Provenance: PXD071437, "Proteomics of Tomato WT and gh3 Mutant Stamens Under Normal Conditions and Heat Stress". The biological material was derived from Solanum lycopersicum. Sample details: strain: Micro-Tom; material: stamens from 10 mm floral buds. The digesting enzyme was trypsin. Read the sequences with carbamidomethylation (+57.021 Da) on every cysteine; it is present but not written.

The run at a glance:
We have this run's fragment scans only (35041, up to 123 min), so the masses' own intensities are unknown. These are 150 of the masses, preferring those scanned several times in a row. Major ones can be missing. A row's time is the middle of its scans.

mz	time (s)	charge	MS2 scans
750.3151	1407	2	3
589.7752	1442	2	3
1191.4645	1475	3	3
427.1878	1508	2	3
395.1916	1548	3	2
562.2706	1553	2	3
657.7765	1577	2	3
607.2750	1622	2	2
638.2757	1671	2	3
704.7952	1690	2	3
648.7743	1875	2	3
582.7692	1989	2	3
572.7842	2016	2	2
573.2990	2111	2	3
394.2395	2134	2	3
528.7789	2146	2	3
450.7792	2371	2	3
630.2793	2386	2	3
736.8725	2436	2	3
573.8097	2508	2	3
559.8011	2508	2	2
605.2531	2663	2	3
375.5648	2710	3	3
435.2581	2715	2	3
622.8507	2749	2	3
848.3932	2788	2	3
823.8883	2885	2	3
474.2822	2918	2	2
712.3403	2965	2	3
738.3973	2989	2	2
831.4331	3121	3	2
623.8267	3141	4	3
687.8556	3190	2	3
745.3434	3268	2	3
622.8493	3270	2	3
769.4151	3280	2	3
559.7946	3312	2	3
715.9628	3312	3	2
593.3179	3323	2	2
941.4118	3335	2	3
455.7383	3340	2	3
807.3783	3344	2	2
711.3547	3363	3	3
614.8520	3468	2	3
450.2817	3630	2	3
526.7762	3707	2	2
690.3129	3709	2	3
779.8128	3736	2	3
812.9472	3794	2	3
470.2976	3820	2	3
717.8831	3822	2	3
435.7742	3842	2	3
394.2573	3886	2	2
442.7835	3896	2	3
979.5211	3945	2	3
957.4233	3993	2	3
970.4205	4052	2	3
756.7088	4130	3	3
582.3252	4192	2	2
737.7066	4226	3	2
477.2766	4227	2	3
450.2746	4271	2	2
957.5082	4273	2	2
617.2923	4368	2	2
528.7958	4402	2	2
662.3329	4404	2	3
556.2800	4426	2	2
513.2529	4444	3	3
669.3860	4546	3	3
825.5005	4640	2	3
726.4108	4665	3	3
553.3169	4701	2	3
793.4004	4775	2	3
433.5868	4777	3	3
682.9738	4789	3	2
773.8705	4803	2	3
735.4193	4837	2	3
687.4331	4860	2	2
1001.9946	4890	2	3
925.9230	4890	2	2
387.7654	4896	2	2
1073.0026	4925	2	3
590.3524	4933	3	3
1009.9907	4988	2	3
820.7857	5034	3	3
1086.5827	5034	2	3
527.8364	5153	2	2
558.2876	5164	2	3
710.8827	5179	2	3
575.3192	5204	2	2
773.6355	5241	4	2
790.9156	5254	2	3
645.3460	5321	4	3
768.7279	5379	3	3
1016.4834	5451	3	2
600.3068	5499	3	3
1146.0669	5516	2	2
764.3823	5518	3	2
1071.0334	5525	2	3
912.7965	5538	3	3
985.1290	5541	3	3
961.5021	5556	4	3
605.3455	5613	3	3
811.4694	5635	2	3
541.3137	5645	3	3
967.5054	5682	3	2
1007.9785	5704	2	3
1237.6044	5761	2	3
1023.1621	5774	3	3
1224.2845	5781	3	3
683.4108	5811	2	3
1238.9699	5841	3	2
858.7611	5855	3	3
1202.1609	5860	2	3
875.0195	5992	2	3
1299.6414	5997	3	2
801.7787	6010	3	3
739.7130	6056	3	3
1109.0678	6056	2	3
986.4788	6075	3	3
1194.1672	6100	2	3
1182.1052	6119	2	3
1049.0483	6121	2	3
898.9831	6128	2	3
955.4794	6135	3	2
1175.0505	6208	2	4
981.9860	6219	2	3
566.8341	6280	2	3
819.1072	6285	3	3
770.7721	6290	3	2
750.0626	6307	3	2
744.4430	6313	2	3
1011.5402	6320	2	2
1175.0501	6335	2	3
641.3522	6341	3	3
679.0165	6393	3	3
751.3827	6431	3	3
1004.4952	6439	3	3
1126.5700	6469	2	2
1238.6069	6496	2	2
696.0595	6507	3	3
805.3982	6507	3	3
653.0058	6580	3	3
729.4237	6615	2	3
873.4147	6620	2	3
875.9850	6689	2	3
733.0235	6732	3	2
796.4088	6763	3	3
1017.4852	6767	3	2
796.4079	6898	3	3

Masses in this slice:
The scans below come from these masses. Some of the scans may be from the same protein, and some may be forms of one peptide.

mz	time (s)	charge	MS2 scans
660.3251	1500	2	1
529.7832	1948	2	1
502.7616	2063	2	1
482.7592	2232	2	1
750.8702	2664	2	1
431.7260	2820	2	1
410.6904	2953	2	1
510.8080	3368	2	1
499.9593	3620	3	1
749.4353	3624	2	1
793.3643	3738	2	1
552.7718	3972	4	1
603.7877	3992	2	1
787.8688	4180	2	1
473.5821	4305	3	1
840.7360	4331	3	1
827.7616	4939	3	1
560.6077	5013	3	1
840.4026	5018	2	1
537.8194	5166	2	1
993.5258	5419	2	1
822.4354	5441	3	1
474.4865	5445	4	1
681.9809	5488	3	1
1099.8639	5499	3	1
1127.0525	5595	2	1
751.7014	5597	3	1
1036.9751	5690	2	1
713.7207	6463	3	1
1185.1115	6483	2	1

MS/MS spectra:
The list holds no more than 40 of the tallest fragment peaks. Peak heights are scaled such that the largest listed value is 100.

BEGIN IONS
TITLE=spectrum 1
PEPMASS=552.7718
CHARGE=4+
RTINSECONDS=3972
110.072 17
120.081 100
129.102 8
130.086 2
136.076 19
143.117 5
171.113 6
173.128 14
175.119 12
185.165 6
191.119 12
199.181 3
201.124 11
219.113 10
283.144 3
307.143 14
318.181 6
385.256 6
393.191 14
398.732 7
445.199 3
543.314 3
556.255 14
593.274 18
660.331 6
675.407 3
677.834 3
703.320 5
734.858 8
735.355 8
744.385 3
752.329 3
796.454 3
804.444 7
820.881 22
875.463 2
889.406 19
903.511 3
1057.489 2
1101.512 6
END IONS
Best match: FAVIHGDNPRPDVSFYSMR
Estimated confidence: very high
From: Eukaryotic translation initiation factor 3 subunit B (LOC101267059, A0A3Q7EK17)
Peak labels: 110.072: H immonium, 120.081: F immonium, 136.076: Y immonium, 143.117: internal AV-CO, 171.113: internal AV, 175.119: y1, 191.119: a2, 219.113: b2, 318.181: b3, 393.191: y3, 556.255: y4, 593.274: y15³⁺, 660.331: b12²⁺, 677.834: y11²⁺, 703.320: y5, 734.858: y12²⁺, 735.355: y12²⁺+i, 820.881: y14²⁺, 1101.512: y9

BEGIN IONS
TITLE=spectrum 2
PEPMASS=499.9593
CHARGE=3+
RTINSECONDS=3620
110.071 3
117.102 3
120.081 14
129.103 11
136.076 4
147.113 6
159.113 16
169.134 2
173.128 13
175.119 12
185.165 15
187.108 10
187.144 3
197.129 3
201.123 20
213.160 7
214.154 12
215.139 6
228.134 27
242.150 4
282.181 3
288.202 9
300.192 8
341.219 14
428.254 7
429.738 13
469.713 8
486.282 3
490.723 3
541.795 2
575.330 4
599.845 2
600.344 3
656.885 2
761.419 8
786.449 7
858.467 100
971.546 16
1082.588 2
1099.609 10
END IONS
Best match: VSLVQIPSKEELR
Estimated confidence: very high
From: Eukaryotic translation initiation factor 3 subunit B (LOC101267059, A0A3Q7EK17)
Peak labels: 159.113: a2, 173.128: internal SL-CO, 175.119: y1, 185.165: internal LV-CO, 187.108: b2, 201.123: internal SL, 213.160: internal LV, 214.154: internal QI-CO, 228.134: internal VQ, 242.150: internal QI, 282.181: b3-H2O, 288.202: y2, 300.192: b3, 341.219: internal LVQ, 428.254: internal SLVQ, 429.738: y7²⁺, 486.282: y8²⁺, 541.795: y9-NH3²⁺, 599.845: y10²⁺, 600.344: y10²⁺+i, 761.419: y6, 858.467: y7, 971.546: y8, 1082.588: y9-NH3, 1099.609: y9

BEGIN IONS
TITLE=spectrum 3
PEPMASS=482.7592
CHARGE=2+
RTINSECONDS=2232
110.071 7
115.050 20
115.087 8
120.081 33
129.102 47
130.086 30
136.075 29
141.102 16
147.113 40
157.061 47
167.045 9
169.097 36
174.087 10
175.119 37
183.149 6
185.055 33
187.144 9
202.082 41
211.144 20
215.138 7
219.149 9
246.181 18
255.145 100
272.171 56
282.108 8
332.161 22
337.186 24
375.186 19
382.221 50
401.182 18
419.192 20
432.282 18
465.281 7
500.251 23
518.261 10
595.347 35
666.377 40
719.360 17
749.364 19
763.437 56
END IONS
Best match: SNPAYSVVK
Estimated confidence: very high
From: ATP-dependent 6-phosphofructokinase (PFK, A0A3Q7HQR3)
Peak labels: 129.102: y1-H2O, 130.086: y1-NH3, 136.075: Y immonium, 147.113: y1, 174.087: a2, 185.055: b2-NH3, 202.082: b2, 246.181: y2, 282.108: b3-NH3, 332.161: internal PAY, 382.221: y7²⁺, 419.192: internal PAYS, 432.282: y4, 518.261: internal PAYSV, 595.347: y5, 666.377: y6, 763.437: y7

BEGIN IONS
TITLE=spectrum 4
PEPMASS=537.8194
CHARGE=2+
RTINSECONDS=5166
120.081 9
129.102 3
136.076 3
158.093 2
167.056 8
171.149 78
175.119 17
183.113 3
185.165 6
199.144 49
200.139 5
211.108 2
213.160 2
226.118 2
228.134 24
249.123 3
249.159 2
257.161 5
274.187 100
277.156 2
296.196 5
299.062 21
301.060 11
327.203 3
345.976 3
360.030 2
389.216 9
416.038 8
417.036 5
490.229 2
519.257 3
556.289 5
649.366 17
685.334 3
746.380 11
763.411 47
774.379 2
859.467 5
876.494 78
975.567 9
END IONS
Best match: VVLNIFDVR
Estimated confidence: very high
From: Eukaryotic translation initiation factor 3 subunit B (LOC101267059, A0A3Q7EK17)
Peak labels: 120.081: F immonium, 158.093: y1-NH3, 171.149: a2, 175.119: y1, 185.165: internal VL-CO, 199.144: b2, 200.139: internal LN-CO, 213.160: internal VL, 228.134: internal LN, 257.161: y2-NH3, 274.187: y2, 327.203: internal VLN, 389.216: y3, 490.229: internal NIFD, 519.257: y4-NH3, 649.366: y5, 746.380: y6-NH3, 763.411: y6, 859.467: y7-NH3, 876.494: y7, 975.567: y8

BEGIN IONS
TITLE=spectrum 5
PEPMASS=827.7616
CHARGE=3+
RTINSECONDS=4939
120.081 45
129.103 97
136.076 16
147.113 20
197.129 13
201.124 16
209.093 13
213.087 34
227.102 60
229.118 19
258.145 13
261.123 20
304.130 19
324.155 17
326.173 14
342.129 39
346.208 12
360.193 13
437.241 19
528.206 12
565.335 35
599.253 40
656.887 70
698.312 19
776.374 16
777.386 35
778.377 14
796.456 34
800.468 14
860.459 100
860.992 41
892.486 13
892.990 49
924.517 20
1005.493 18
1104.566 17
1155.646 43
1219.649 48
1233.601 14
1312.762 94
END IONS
Best match: VPDEWAPPEIKPYVPVEM(+15.99)LQK
Estimated confidence: high
From: Eukaryotic translation initiation factor 3 subunit B (LOC101267059, A0A3Q7EK17)
Peak labels: 129.103: y1-H2O, 136.076: Y immonium, 147.113: y1, 197.129: b2, 258.145: y2-NH3, 324.155: y5-NH3²⁺, 326.173: internal PVE, 342.129: internal PDE, 360.193: internal PYV, 437.241: internal PPEI, 528.206: internal PDEW, 565.335: internal PPEIK, 698.312: b6, 796.456: y7-CH4SO, 860.459: y7, 892.486: y15²⁺, 1104.566: y9-H2O, 1155.646: y10-CH4SO, 1219.649: y10

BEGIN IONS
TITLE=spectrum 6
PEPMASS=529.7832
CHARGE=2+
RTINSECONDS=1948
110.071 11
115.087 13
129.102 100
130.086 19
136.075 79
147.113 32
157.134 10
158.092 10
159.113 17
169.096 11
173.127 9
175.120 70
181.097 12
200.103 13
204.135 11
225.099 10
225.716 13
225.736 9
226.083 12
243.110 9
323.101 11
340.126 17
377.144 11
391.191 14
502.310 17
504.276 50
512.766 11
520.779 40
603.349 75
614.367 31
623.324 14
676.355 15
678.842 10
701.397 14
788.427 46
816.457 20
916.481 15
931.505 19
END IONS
Best match: QNNVVITDR
Estimated confidence: high
From: ATP-dependent 6-phosphofructokinase (PFK, A0A3Q7HQR3)
Peak labels: 158.092: y1-NH3, 175.120: y1, 225.099: b2-H2O, 226.083: b2-NH3, 243.110: b2, 340.126: b3-NH3, 391.191: y3, 504.276: y4, 520.779: parent-H2O²⁺, 603.349: y5, 816.457: y7

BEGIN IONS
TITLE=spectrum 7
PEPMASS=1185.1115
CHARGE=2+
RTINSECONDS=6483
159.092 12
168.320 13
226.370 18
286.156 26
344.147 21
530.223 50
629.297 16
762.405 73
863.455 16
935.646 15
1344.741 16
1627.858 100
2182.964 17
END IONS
Best match: WVDEVIPDAPWVVTPEFIEK
Estimated confidence: high
From: choline-phosphate cytidylyltransferase (A0A3Q7F0U1)
Peak labels: 159.092: W immonium, 286.156: b2, 344.147: internal VDE, 530.223: b4, 629.297: b5, 762.405: y6, 863.455: y7, 1344.741: y11, 1627.858: y14

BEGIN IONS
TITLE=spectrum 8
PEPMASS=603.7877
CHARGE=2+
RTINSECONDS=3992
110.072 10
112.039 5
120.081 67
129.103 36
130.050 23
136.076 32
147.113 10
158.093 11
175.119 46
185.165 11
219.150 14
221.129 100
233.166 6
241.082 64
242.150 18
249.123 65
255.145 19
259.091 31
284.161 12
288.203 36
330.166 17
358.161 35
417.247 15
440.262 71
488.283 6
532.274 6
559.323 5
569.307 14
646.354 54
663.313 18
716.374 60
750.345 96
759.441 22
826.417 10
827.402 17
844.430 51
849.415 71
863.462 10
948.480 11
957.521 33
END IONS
Best match: (+42.01)-SEVVSMDEIR
Estimated confidence: very high
From: Eukaryotic translation initiation factor 3 subunit B (LOC101267059, A0A3Q7EK17)
Peak labels: 130.050: b1, 158.093: y1-NH3, 175.119: y1, 241.082: b2-H2O, 259.091: b2, 288.203: y2, 330.166: a3, 358.161: b3, 417.247: y3, 532.274: y4, 663.313: y5, 750.345: y6, 849.415: y7, 948.480: y8

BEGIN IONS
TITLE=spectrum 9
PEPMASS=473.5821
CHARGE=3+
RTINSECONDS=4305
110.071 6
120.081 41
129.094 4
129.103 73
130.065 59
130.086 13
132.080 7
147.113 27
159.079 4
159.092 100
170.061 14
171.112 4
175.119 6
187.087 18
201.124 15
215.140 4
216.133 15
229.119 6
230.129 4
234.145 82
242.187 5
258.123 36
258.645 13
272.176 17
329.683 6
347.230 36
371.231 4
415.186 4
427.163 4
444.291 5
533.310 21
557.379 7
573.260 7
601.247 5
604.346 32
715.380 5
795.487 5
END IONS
Best match: LKEEWEAWISK
Estimated confidence: very high
From: Eukaryotic translation initiation factor 3 subunit B (LOC101267059, A0A3Q7EK17)
Peak labels: 129.103: y1-H2O, 130.086: y1-NH3, 147.113: y1, 159.092: W immonium, 201.124: internal IS, 216.133: y2-H2O, 230.129: internal AW-CO, 234.145: y2, 242.187: b2, 258.123: internal AW, 258.645: y4-NH3²⁺, 347.230: y3, 371.231: b3, 533.310: y4, 604.346: y5, 715.380: y6-H2O

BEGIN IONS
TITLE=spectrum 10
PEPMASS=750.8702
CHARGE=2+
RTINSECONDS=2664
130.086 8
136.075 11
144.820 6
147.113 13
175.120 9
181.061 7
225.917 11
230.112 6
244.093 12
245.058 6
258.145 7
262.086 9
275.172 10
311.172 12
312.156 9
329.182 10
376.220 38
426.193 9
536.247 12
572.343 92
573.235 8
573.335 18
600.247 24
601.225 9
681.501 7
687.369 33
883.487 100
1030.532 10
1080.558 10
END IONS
Best match: EGGLNM(+15.99)PVDPVTQK
Estimated confidence: very high
From: Eukaryotic translation initiation factor 3 subunit B (LOC101267059, A0A3Q7EK17)
Peak labels: 130.086: y1-NH3, 147.113: y1, 230.112: internal TQ, 244.093: b3, 258.145: y2-NH3, 262.086: internal NM(+15.99), 275.172: y2, 311.172: internal VTQ-H2O, 312.156: internal PVD, 329.182: internal VTQ, 376.220: y3, 572.343: y5, 600.247: b6-H2O, 601.225: b6-NH3, 687.369: y6, 883.487: y8, 1030.532: y9

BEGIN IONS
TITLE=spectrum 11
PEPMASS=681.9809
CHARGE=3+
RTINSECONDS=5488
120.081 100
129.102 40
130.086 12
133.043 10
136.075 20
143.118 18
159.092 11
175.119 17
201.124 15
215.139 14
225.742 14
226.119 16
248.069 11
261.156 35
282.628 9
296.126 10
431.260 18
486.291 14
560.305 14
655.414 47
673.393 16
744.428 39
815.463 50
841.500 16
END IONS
Best match: no confident match

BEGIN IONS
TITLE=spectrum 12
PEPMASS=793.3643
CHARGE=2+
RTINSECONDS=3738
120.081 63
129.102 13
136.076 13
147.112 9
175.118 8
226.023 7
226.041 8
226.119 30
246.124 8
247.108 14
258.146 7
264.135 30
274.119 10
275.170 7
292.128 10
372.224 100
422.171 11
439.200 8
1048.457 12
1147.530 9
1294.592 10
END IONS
Best match: QYFVDMDDTVPQK
Estimated confidence: very high
From: ATP-dependent 6-phosphofructokinase (PFK, A0A3Q7HQR3)
Peak labels: 120.081: F immonium, 129.102: y1-H2O, 136.076: Y immonium, 147.112: y1, 226.119: internal PQ, 258.146: y2-NH3, 264.135: a2, 274.119: b2-H2O, 275.170: y2, 292.128: b2, 372.224: y3, 422.171: b3-NH3, 439.200: b3, 1048.457: y9, 1147.530: y10, 1294.592: y11

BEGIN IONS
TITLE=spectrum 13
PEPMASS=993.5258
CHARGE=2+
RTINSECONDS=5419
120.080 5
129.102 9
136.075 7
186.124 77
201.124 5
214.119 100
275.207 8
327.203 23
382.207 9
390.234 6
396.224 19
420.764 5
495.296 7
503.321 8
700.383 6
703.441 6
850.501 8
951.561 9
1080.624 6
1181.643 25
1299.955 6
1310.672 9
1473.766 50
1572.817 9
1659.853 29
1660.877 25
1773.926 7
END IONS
Best match: NVISVYETETFSLIDKK
Estimated confidence: very high
From: Eukaryotic translation initiation factor 3 subunit B (LOC101267059, A0A3Q7EK17)
Peak labels: 120.080: F immonium, 129.102: y1-H2O, 136.075: Y immonium, 186.124: a2, 201.124: internal IS, 214.119: b2, 275.207: y2, 327.203: b3, 390.234: y3, 396.224: b4-H2O, 495.296: b5-H2O, 503.321: y4, 703.441: y6, 850.501: y7, 951.561: y8, 1181.643: y10, 1310.672: y11, 1473.766: y12, 1572.817: y13, 1659.853: y14

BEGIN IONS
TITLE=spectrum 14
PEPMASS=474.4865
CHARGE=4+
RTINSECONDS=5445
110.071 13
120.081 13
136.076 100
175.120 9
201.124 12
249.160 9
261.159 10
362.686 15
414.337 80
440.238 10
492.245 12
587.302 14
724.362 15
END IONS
Best match: IYADGIYDLFHFGHAR
Estimated confidence: high
From: choline-phosphate cytidylyltransferase (A0A3Q7F0U1)
Peak labels: 110.071: H immonium, 120.081: F immonium, 136.076: Y immonium, 175.120: y1, 249.160: a2, 261.159: internal LF, 362.686: y6²⁺, 440.238: y4, 587.302: y5, 724.362: y6

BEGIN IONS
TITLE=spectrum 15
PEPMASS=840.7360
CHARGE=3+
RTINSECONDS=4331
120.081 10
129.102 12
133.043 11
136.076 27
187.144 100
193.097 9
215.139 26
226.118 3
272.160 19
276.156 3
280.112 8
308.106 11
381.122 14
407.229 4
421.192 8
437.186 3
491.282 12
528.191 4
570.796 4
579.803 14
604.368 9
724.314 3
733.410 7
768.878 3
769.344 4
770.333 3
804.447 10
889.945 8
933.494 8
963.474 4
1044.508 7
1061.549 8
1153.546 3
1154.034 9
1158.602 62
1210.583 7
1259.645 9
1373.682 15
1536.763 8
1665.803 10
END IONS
Best match: TLGYCFIEYNTPQEAELSKEK
Estimated confidence: very high
From: Eukaryotic translation initiation factor 3 subunit B (LOC101267059, A0A3Q7EK17)
Peak labels: 120.081: F immonium, 129.102: y1-H2O, 133.043: C(cam) immonium, 136.076: Y immonium, 187.144: a2, 215.139: b2, 226.118: internal PQ, 272.160: b3, 276.156: y2, 280.112: internal CF-CO, 308.106: internal CF, 381.122: internal GYC, 421.192: internal CFI, 491.282: y4, 528.191: internal GYCF, 570.796: y10-H2O²⁺, 579.803: y10²⁺, 604.368: y5, 724.314: b6-H2O, 733.410: y6, 768.878: y13²⁺, 804.447: y7, 889.945: y15²⁺, 933.494: y8, 963.474: y16²⁺, 1061.549: y9, 1153.546: y19²⁺, 1158.602: y10, 1259.645: y11, 1373.682: y12, 1536.763: y13, 1665.803: y14

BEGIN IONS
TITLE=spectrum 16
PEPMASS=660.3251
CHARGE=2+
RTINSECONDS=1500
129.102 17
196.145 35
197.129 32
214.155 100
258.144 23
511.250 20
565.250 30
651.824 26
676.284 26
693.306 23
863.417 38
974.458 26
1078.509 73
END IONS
Best match: QISQAVQSSDEK
Estimated confidence: high
From: RPA32a (RPA32a, K4CCP1)
Peak labels: 129.102: y1-H2O, 214.155: a2, 258.144: y2-H2O, 511.250: b5-NH3, 565.250: y5, 651.824: parent-NH3²⁺, 676.284: y6-NH3, 693.306: y6, 863.417: y8, 974.458: y9-NH3, 1078.509: y10

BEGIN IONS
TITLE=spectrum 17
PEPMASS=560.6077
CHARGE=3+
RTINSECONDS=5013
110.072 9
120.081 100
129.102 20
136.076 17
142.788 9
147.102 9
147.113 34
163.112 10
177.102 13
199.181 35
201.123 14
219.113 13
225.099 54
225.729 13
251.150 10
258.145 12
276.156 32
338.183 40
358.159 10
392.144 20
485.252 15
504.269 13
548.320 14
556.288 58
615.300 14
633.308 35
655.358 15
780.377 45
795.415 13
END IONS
Best match: SHIFAVNMFEDIEK
Estimated confidence: very high
From: Eukaryotic translation initiation factor 3 subunit B (LOC101267059, A0A3Q7EK17)
Peak labels: 110.072: H immonium, 120.081: F immonium, 129.102: y1-H2O, 147.113: y1, 219.113: internal FA, 225.099: b2, 251.150: internal HI, 258.145: y2-H2O, 276.156: y2, 338.183: b3, 358.159: internal EDI, 392.144: internal FED, 485.252: b4, 504.269: y4, 556.288: b5, 615.300: y5-H2O, 633.308: y5, 655.358: b6, 780.377: y6

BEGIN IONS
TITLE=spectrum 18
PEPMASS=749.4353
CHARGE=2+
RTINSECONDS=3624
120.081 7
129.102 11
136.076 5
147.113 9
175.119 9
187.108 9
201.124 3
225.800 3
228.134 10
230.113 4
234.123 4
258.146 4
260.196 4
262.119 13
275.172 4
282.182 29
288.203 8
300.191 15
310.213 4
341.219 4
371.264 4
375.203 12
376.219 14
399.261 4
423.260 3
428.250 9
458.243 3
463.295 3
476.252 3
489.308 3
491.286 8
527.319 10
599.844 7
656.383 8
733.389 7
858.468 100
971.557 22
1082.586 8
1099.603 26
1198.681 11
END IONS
Same neutral mass as scan 2, at another charge and at about the same time. The peaks in common include scan 2's b2, b3, y1, y2, y7, y8, y9 and y10²⁺.
Best match: VSLVQIPSKEELR
Estimated confidence: very high
From: Eukaryotic translation initiation factor 3 subunit B (LOC101267059, A0A3Q7EK17)
Peak labels: 175.119: y1, 187.108: b2, 201.124: internal SL, 228.134: internal VQ, 258.146: internal KE, 282.182: b3-H2O, 288.203: y2, 300.191: b3, 341.219: internal LVQ, 371.264: a4, 399.261: b4, 428.250: internal SLVQ, 527.319: b5, 599.844: y10²⁺, 656.383: y11²⁺, 858.468: y7, 971.557: y8, 1082.586: y9-NH3, 1099.603: y9, 1198.681: y10

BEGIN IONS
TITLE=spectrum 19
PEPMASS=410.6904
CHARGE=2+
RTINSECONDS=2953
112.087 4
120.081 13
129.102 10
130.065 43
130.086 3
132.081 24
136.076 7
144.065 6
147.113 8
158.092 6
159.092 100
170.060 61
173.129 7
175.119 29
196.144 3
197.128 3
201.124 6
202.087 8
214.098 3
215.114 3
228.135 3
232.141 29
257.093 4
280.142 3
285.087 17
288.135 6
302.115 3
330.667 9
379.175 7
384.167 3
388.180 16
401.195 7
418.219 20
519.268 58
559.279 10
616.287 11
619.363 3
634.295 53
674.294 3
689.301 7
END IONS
Best match: not identified

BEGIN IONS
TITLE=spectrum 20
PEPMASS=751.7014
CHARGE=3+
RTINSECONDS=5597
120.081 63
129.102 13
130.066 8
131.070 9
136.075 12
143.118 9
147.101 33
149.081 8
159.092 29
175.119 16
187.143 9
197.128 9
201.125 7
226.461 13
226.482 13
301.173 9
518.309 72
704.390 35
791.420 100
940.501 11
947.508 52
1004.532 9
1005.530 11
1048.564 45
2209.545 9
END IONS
Best match: GSADEFAVGGTGGVTGVSWPVFR
Estimated confidence: high
From: Eukaryotic translation initiation factor 3 subunit B (LOC101267059, A0A3Q7EK17)
Peak labels: 120.081: F immonium, 159.092: W immonium, 175.119: y1, 197.128: internal PV, 201.125: internal VT, 518.309: y4, 704.390: y5, 791.420: y6, 947.508: y8, 1048.564: y9

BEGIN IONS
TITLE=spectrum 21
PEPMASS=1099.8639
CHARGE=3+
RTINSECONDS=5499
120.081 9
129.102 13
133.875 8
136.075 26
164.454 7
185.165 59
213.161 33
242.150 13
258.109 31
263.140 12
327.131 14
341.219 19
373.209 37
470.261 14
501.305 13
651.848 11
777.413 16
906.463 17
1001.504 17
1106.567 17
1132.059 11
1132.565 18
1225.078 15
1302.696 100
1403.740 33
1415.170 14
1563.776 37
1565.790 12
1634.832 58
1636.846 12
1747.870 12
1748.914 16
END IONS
Best match: VLQESYEADSVEEALACTPVSIEFEKPEK
Estimated confidence: very high
From: Uncharacterized protein (A0A3Q7GR11)
Peak labels: 120.081: F immonium, 129.102: y1-H2O, 136.075: Y immonium, 185.165: a2, 213.161: b2, 242.150: y4-H2O²⁺, 258.109: internal QE, 341.219: b3, 373.209: y3, 470.261: b4, 501.305: y4, 651.848: y11²⁺, 777.413: y6, 906.463: y7, 1106.567: y9, 1132.059: y20²⁺, 1132.565: y20²⁺+i, 1225.078: y22²⁺, 1302.696: y11, 1403.740: y12, 1563.776: y13, 1634.832: y14, 1747.870: y15

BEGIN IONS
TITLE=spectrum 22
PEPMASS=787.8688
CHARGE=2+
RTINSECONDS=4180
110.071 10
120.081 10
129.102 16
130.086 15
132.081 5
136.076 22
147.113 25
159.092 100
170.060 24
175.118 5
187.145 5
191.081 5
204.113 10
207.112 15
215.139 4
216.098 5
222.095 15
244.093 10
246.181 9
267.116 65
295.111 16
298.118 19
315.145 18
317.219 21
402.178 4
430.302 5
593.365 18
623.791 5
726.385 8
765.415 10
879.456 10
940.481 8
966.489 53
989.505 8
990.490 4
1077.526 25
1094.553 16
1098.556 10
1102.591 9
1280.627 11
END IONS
Best match: MYWQSNGDYLAVK
Estimated confidence: very high
From: Eukaryotic translation initiation factor 3 subunit B (LOC101267059, A0A3Q7EK17)
Peak labels: 129.102: y1-H2O, 130.086: y1-NH3, 136.076: Y immonium, 147.113: y1, 159.092: W immonium, 216.098: internal QS, 246.181: y2, 267.116: a2, 295.111: b2, 315.145: internal WQ, 317.219: y3, 402.178: internal WQS, 430.302: y4, 593.365: y5, 765.415: y7, 879.456: y8, 966.489: y9, 1077.526: y10-NH3, 1094.553: y10, 1280.627: y11

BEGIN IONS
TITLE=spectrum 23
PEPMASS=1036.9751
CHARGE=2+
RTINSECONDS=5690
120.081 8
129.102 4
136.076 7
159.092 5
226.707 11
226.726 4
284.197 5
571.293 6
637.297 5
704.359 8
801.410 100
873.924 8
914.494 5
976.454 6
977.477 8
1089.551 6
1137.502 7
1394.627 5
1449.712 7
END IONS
Best match: YESGWWDSFLPPGSQTSK via the M+1 peak
Estimated confidence: low
From: Uncharacterized protein (A0A3Q7GR11), if the peptide is right
Peak labels: 120.081: F immonium, 129.102: y1-H2O, 136.076: Y immonium, 159.092: W immonium, 704.359: y7, 801.410: y8, 914.494: y9, 1449.712: y13

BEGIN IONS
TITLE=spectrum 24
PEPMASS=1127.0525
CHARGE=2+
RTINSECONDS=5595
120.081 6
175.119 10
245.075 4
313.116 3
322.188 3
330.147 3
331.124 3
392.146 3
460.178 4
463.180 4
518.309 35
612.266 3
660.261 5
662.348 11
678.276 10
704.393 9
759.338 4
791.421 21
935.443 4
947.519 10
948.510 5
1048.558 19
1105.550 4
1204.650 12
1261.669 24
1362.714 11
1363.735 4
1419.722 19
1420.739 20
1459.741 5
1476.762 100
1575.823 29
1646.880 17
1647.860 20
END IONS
The same neutral mass as scan 20, in a different charge state and at about the same time. The peaks in common include scan 20's y1, y4, y5, y6, y8 and y9.
Best match: GSADEFAVGGTGGVTGVSWPVFR
Estimated confidence: very high
From: Eukaryotic translation initiation factor 3 subunit B (LOC101267059, A0A3Q7EK17)
Peak labels: 120.081: F immonium, 175.119: y1, 245.075: internal DE, 313.116: b4-H2O, 322.188: y2, 331.124: b4, 392.146: internal DEF, 463.180: internal ADEF, 518.309: y4, 660.261: b7-H2O, 678.276: b7, 704.393: y5, 759.338: b8-H2O, 791.421: y6, 947.519: y8, 1048.558: y9, 1204.650: y11, 1261.669: y12, 1362.714: y13, 1419.722: y14, 1459.741: y15-NH3, 1476.762: y15, 1575.823: y16, 1646.880: y17

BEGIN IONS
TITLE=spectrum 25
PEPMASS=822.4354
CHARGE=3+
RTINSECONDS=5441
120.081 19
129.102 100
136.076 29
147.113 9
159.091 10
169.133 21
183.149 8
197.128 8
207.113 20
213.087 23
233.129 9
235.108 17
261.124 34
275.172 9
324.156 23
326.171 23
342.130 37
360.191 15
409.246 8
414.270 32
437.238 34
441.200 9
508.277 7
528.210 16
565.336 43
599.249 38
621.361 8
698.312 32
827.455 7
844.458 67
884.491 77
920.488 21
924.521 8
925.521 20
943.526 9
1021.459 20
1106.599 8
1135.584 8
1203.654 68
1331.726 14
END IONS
Compared with scan 5, this peptide measures about 15.98 Da lighter. The peaks in common include scan 5's b2, b6 and y1. Shifted by that mass, divided by the ion's charge: scan 5's y10 to 1203.654, y15²⁺ to 884.491.
Best match: VPDEWAPPEIKPYVPVEMLQK
Estimated confidence: high
From: Eukaryotic translation initiation factor 3 subunit B (LOC101267059, A0A3Q7EK17)
Peak labels: 129.102: y1-H2O, 136.076: Y immonium, 147.113: y1, 159.091: W immonium, 169.133: a2, 197.128: b2, 213.087: internal PD, 233.129: internal PY-CO, 261.124: internal PY, 275.172: y2, 324.156: internal PPE, 326.171: internal PVE, 342.130: internal PDE, 360.191: internal PYV, 437.238: internal PPEI, 441.200: b4, 528.210: internal PDEW, 565.336: internal PPEIK, 599.249: internal PDEWA, 698.312: b6, 827.455: y14-NH3²⁺, 844.458: y7, 884.491: y15²⁺, 925.521: y8-H2O, 943.526: y8, 1021.459: b9, 1106.599: y9, 1203.654: y10, 1331.726: y11

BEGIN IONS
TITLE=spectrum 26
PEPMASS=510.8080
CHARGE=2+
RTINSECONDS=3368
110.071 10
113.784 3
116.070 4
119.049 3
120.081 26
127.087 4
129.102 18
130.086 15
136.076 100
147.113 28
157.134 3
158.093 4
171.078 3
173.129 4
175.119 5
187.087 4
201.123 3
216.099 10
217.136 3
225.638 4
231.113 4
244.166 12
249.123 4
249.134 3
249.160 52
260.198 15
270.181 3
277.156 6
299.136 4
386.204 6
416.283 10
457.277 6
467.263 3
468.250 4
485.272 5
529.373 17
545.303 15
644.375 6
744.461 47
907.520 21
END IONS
Best match: IYSQLGVIK
Estimated confidence: very high
From: Eukaryotic translation initiation factor 3 subunit B (LOC101267059, A0A3Q7EK17)
Peak labels: 129.102: y1-H2O, 130.086: y1-NH3, 136.076: Y immonium, 147.113: y1, 216.099: internal SQ, 249.160: a2, 260.198: y2, 270.181: internal LGV, 277.156: b2, 386.204: internal SQLG, 416.283: y4, 529.373: y5, 744.461: y7, 907.520: y8

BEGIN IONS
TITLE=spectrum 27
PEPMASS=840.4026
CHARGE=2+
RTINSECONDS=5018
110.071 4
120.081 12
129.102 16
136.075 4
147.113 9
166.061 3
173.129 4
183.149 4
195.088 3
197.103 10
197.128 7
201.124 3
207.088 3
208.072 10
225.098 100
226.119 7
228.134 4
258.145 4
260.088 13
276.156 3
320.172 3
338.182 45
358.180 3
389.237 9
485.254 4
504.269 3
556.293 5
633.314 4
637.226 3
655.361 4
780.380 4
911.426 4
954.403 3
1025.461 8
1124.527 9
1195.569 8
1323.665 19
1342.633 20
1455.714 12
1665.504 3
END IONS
The same neutral mass as scan 17, at another charge and at about the same time. Shared peaks include that scan's b4, b5, b6, y1, y2, y4, y5 and y6.
Best match: SHIFAVNMFEDIEK
Estimated confidence: high
From: Eukaryotic translation initiation factor 3 subunit B (LOC101267059, A0A3Q7EK17)
Peak labels: 110.071: H immonium, 120.081: F immonium, 129.102: y1-H2O, 147.113: y1, 197.103: a2, 207.088: b2-H2O, 225.098: b2, 258.145: y2-H2O, 276.156: y2, 320.172: b3-H2O, 338.182: b3, 389.237: y3, 485.254: b4, 504.269: y4, 556.293: b5, 633.314: y5, 655.361: b6, 780.380: y6, 911.426: y7, 1025.461: y8, 1124.527: y9, 1195.569: y10, 1342.633: y11, 1455.714: y12

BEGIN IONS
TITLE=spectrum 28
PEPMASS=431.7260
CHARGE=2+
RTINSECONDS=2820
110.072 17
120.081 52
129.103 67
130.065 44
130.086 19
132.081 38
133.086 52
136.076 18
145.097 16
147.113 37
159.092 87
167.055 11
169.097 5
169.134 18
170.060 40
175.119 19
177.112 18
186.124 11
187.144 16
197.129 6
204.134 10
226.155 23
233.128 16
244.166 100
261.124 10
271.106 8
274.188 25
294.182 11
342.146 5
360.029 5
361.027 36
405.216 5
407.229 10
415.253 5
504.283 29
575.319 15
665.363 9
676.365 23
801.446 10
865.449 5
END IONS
Best match: WTAPYPK
Estimated confidence: very high
From: Uncharacterized protein (A0A3Q7GR11)
Peak labels: 129.103: y1-H2O, 130.086: y1-NH3, 136.076: Y immonium, 147.113: y1, 159.092: W immonium, 226.155: y2-H2O, 244.166: y2, 407.229: y3, 504.283: y4, 575.319: y5, 676.365: y6

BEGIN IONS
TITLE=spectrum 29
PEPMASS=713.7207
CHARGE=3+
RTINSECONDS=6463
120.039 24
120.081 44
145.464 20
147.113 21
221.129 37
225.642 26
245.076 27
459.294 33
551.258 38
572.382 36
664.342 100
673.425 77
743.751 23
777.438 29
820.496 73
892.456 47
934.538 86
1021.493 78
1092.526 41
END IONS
Best match: VHGEQILDEALNFTIAQLK
Estimated confidence: very high
From: Terpene synthase 17 (TPS17, G5CV52)
Peak labels: 120.081: F immonium, 147.113: y1, 245.076: internal DE, 459.294: y4, 551.258: b5, 572.382: y5, 664.342: b6, 673.425: y6, 820.496: y7, 892.456: b8, 934.538: y8, 1021.493: b9, 1092.526: b10

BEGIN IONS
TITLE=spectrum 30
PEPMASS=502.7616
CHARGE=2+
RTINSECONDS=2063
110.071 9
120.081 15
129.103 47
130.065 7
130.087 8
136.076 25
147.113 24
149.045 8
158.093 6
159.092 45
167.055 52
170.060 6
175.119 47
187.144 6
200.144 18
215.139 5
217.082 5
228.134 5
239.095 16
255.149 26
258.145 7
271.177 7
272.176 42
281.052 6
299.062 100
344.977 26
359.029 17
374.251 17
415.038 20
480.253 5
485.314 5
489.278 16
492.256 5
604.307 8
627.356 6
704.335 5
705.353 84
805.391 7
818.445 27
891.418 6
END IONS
Best match: WLTDDKAR
Estimated confidence: very high
From: Eukaryotic translation initiation factor 3 subunit B (LOC101267059, A0A3Q7EK17)
Peak labels: 158.093: y1-NH3, 159.092: W immonium, 175.119: y1, 272.176: a2, 374.251: y3, 489.278: y4, 604.307: y5, 705.353: y6, 818.445: y7

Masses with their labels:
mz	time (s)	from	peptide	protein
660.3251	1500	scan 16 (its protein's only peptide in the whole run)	QISQAVQSSDEK	RPA32a (rests on one peptide)
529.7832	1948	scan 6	QNNVVITDR	PFK
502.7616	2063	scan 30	WLTDDKAR	Eukaryotic translation initiation factor 3 subunit B (A0A3Q7EK17)
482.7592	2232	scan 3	SNPAYSVVK	PFK
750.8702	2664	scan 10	EGGLNM(+15.99)PVDPVTQK	Eukaryotic translation initiation factor 3 subunit B (A0A3Q7EK17)
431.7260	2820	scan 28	WTAPYPK	Uncharacterized protein (A0A3Q7GR11)
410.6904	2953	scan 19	not assigned	-
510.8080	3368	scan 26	IYSQLGVIK	Eukaryotic translation initiation factor 3 subunit B (A0A3Q7EK17)
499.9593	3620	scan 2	VSLVQIPSKEELR	Eukaryotic translation initiation factor 3 subunit B (A0A3Q7EK17)
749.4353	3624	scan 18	VSLVQIPSKEELR	Eukaryotic translation initiation factor 3 subunit B (A0A3Q7EK17)
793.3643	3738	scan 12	QYFVDMDDTVPQK	PFK
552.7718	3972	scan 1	FAVIHGDNPRPDVSFYSMR	Eukaryotic translation initiation factor 3 subunit B (A0A3Q7EK17)
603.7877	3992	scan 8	(+42.01)-SEVVSMDEIR	Eukaryotic translation initiation factor 3 subunit B (A0A3Q7EK17)
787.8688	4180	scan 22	MYWQSNGDYLAVK	Eukaryotic translation initiation factor 3 subunit B (A0A3Q7EK17)
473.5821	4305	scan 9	LKEEWEAWISK	Eukaryotic translation initiation factor 3 subunit B (A0A3Q7EK17)
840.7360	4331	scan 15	TLGYCFIEYNTPQEAELSKEK	Eukaryotic translation initiation factor 3 subunit B (A0A3Q7EK17)
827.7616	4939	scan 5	VPDEWAPPEIKPYVPVEM(+15.99)LQK	Eukaryotic translation initiation factor 3 subunit B (A0A3Q7EK17)
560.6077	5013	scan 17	SHIFAVNMFEDIEK	Eukaryotic translation initiation factor 3 subunit B (A0A3Q7EK17)
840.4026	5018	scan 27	SHIFAVNMFEDIEK	Eukaryotic translation initiation factor 3 subunit B (A0A3Q7EK17)
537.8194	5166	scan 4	VVLNIFDVR	Eukaryotic translation initiation factor 3 subunit B (A0A3Q7EK17)
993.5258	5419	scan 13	NVISVYETETFSLIDKK	Eukaryotic translation initiation factor 3 subunit B (A0A3Q7EK17)
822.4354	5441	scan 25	VPDEWAPPEIKPYVPVEMLQK	Eukaryotic translation initiation factor 3 subunit B (A0A3Q7EK17)
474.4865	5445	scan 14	IYADGIYDLFHFGHAR	choline-phosphate cytidylyltransferase (A0A3Q7F0U1)
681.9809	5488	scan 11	not assigned	-
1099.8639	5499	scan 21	VLQESYEADSVEEALACTPVSIEFEKPEK	Uncharacterized protein (A0A3Q7GR11)
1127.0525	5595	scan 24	GSADEFAVGGTGGVTGVSWPVFR	Eukaryotic translation initiation factor 3 subunit B (A0A3Q7EK17)
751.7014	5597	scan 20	GSADEFAVGGTGGVTGVSWPVFR	Eukaryotic translation initiation factor 3 subunit B (A0A3Q7EK17)
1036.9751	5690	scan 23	YESGWWDSFLPPGSQTSK via the M+1 peak (uncertain)	Uncharacterized protein (A0A3Q7GR11), if the peptide is right
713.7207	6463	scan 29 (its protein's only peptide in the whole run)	VHGEQILDEALNFTIAQLK	TPS17 (rests on one peptide)
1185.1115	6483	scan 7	WVDEVIPDAPWVVTPEFIEK	choline-phosphate cytidylyltransferase (A0A3Q7F0U1)

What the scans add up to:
- Scans 1, 2, 4, 5, 8, 9, 10, 13, 15, 17, 18, 20, 22, 24, 25, 26, 27 and 30: 14 peptides of Eukaryotic translation initiation factor 3 subunit B (LOC101267059, A0A3Q7EK17). These scans cover residues 2-11, 85-128, 137-150, 154-182, 285-293, 303-325, 341-357, 390-402, 414-426, 477-495 and 655-665 of its 717 residues.
- Scans 3, 6 and 12: 3 peptides of ATP-dependent 6-phosphofructokinase (PFK, A0A3Q7HQR3). These scans cover residues 42-63 and 431-439 of its 500 residues.
- Scans 7 and 14: 2 peptides of choline-phosphate cytidylyltransferase (A0A3Q7F0U1). These scans cover residues 33-48 and 122-141 of its 330 residues.
- Scans 21 and 28: 2 peptides of Uncharacterized protein (A0A3Q7GR11). These scans cover residues 231-266 of its 285 residues. Scan 23 may belong here too.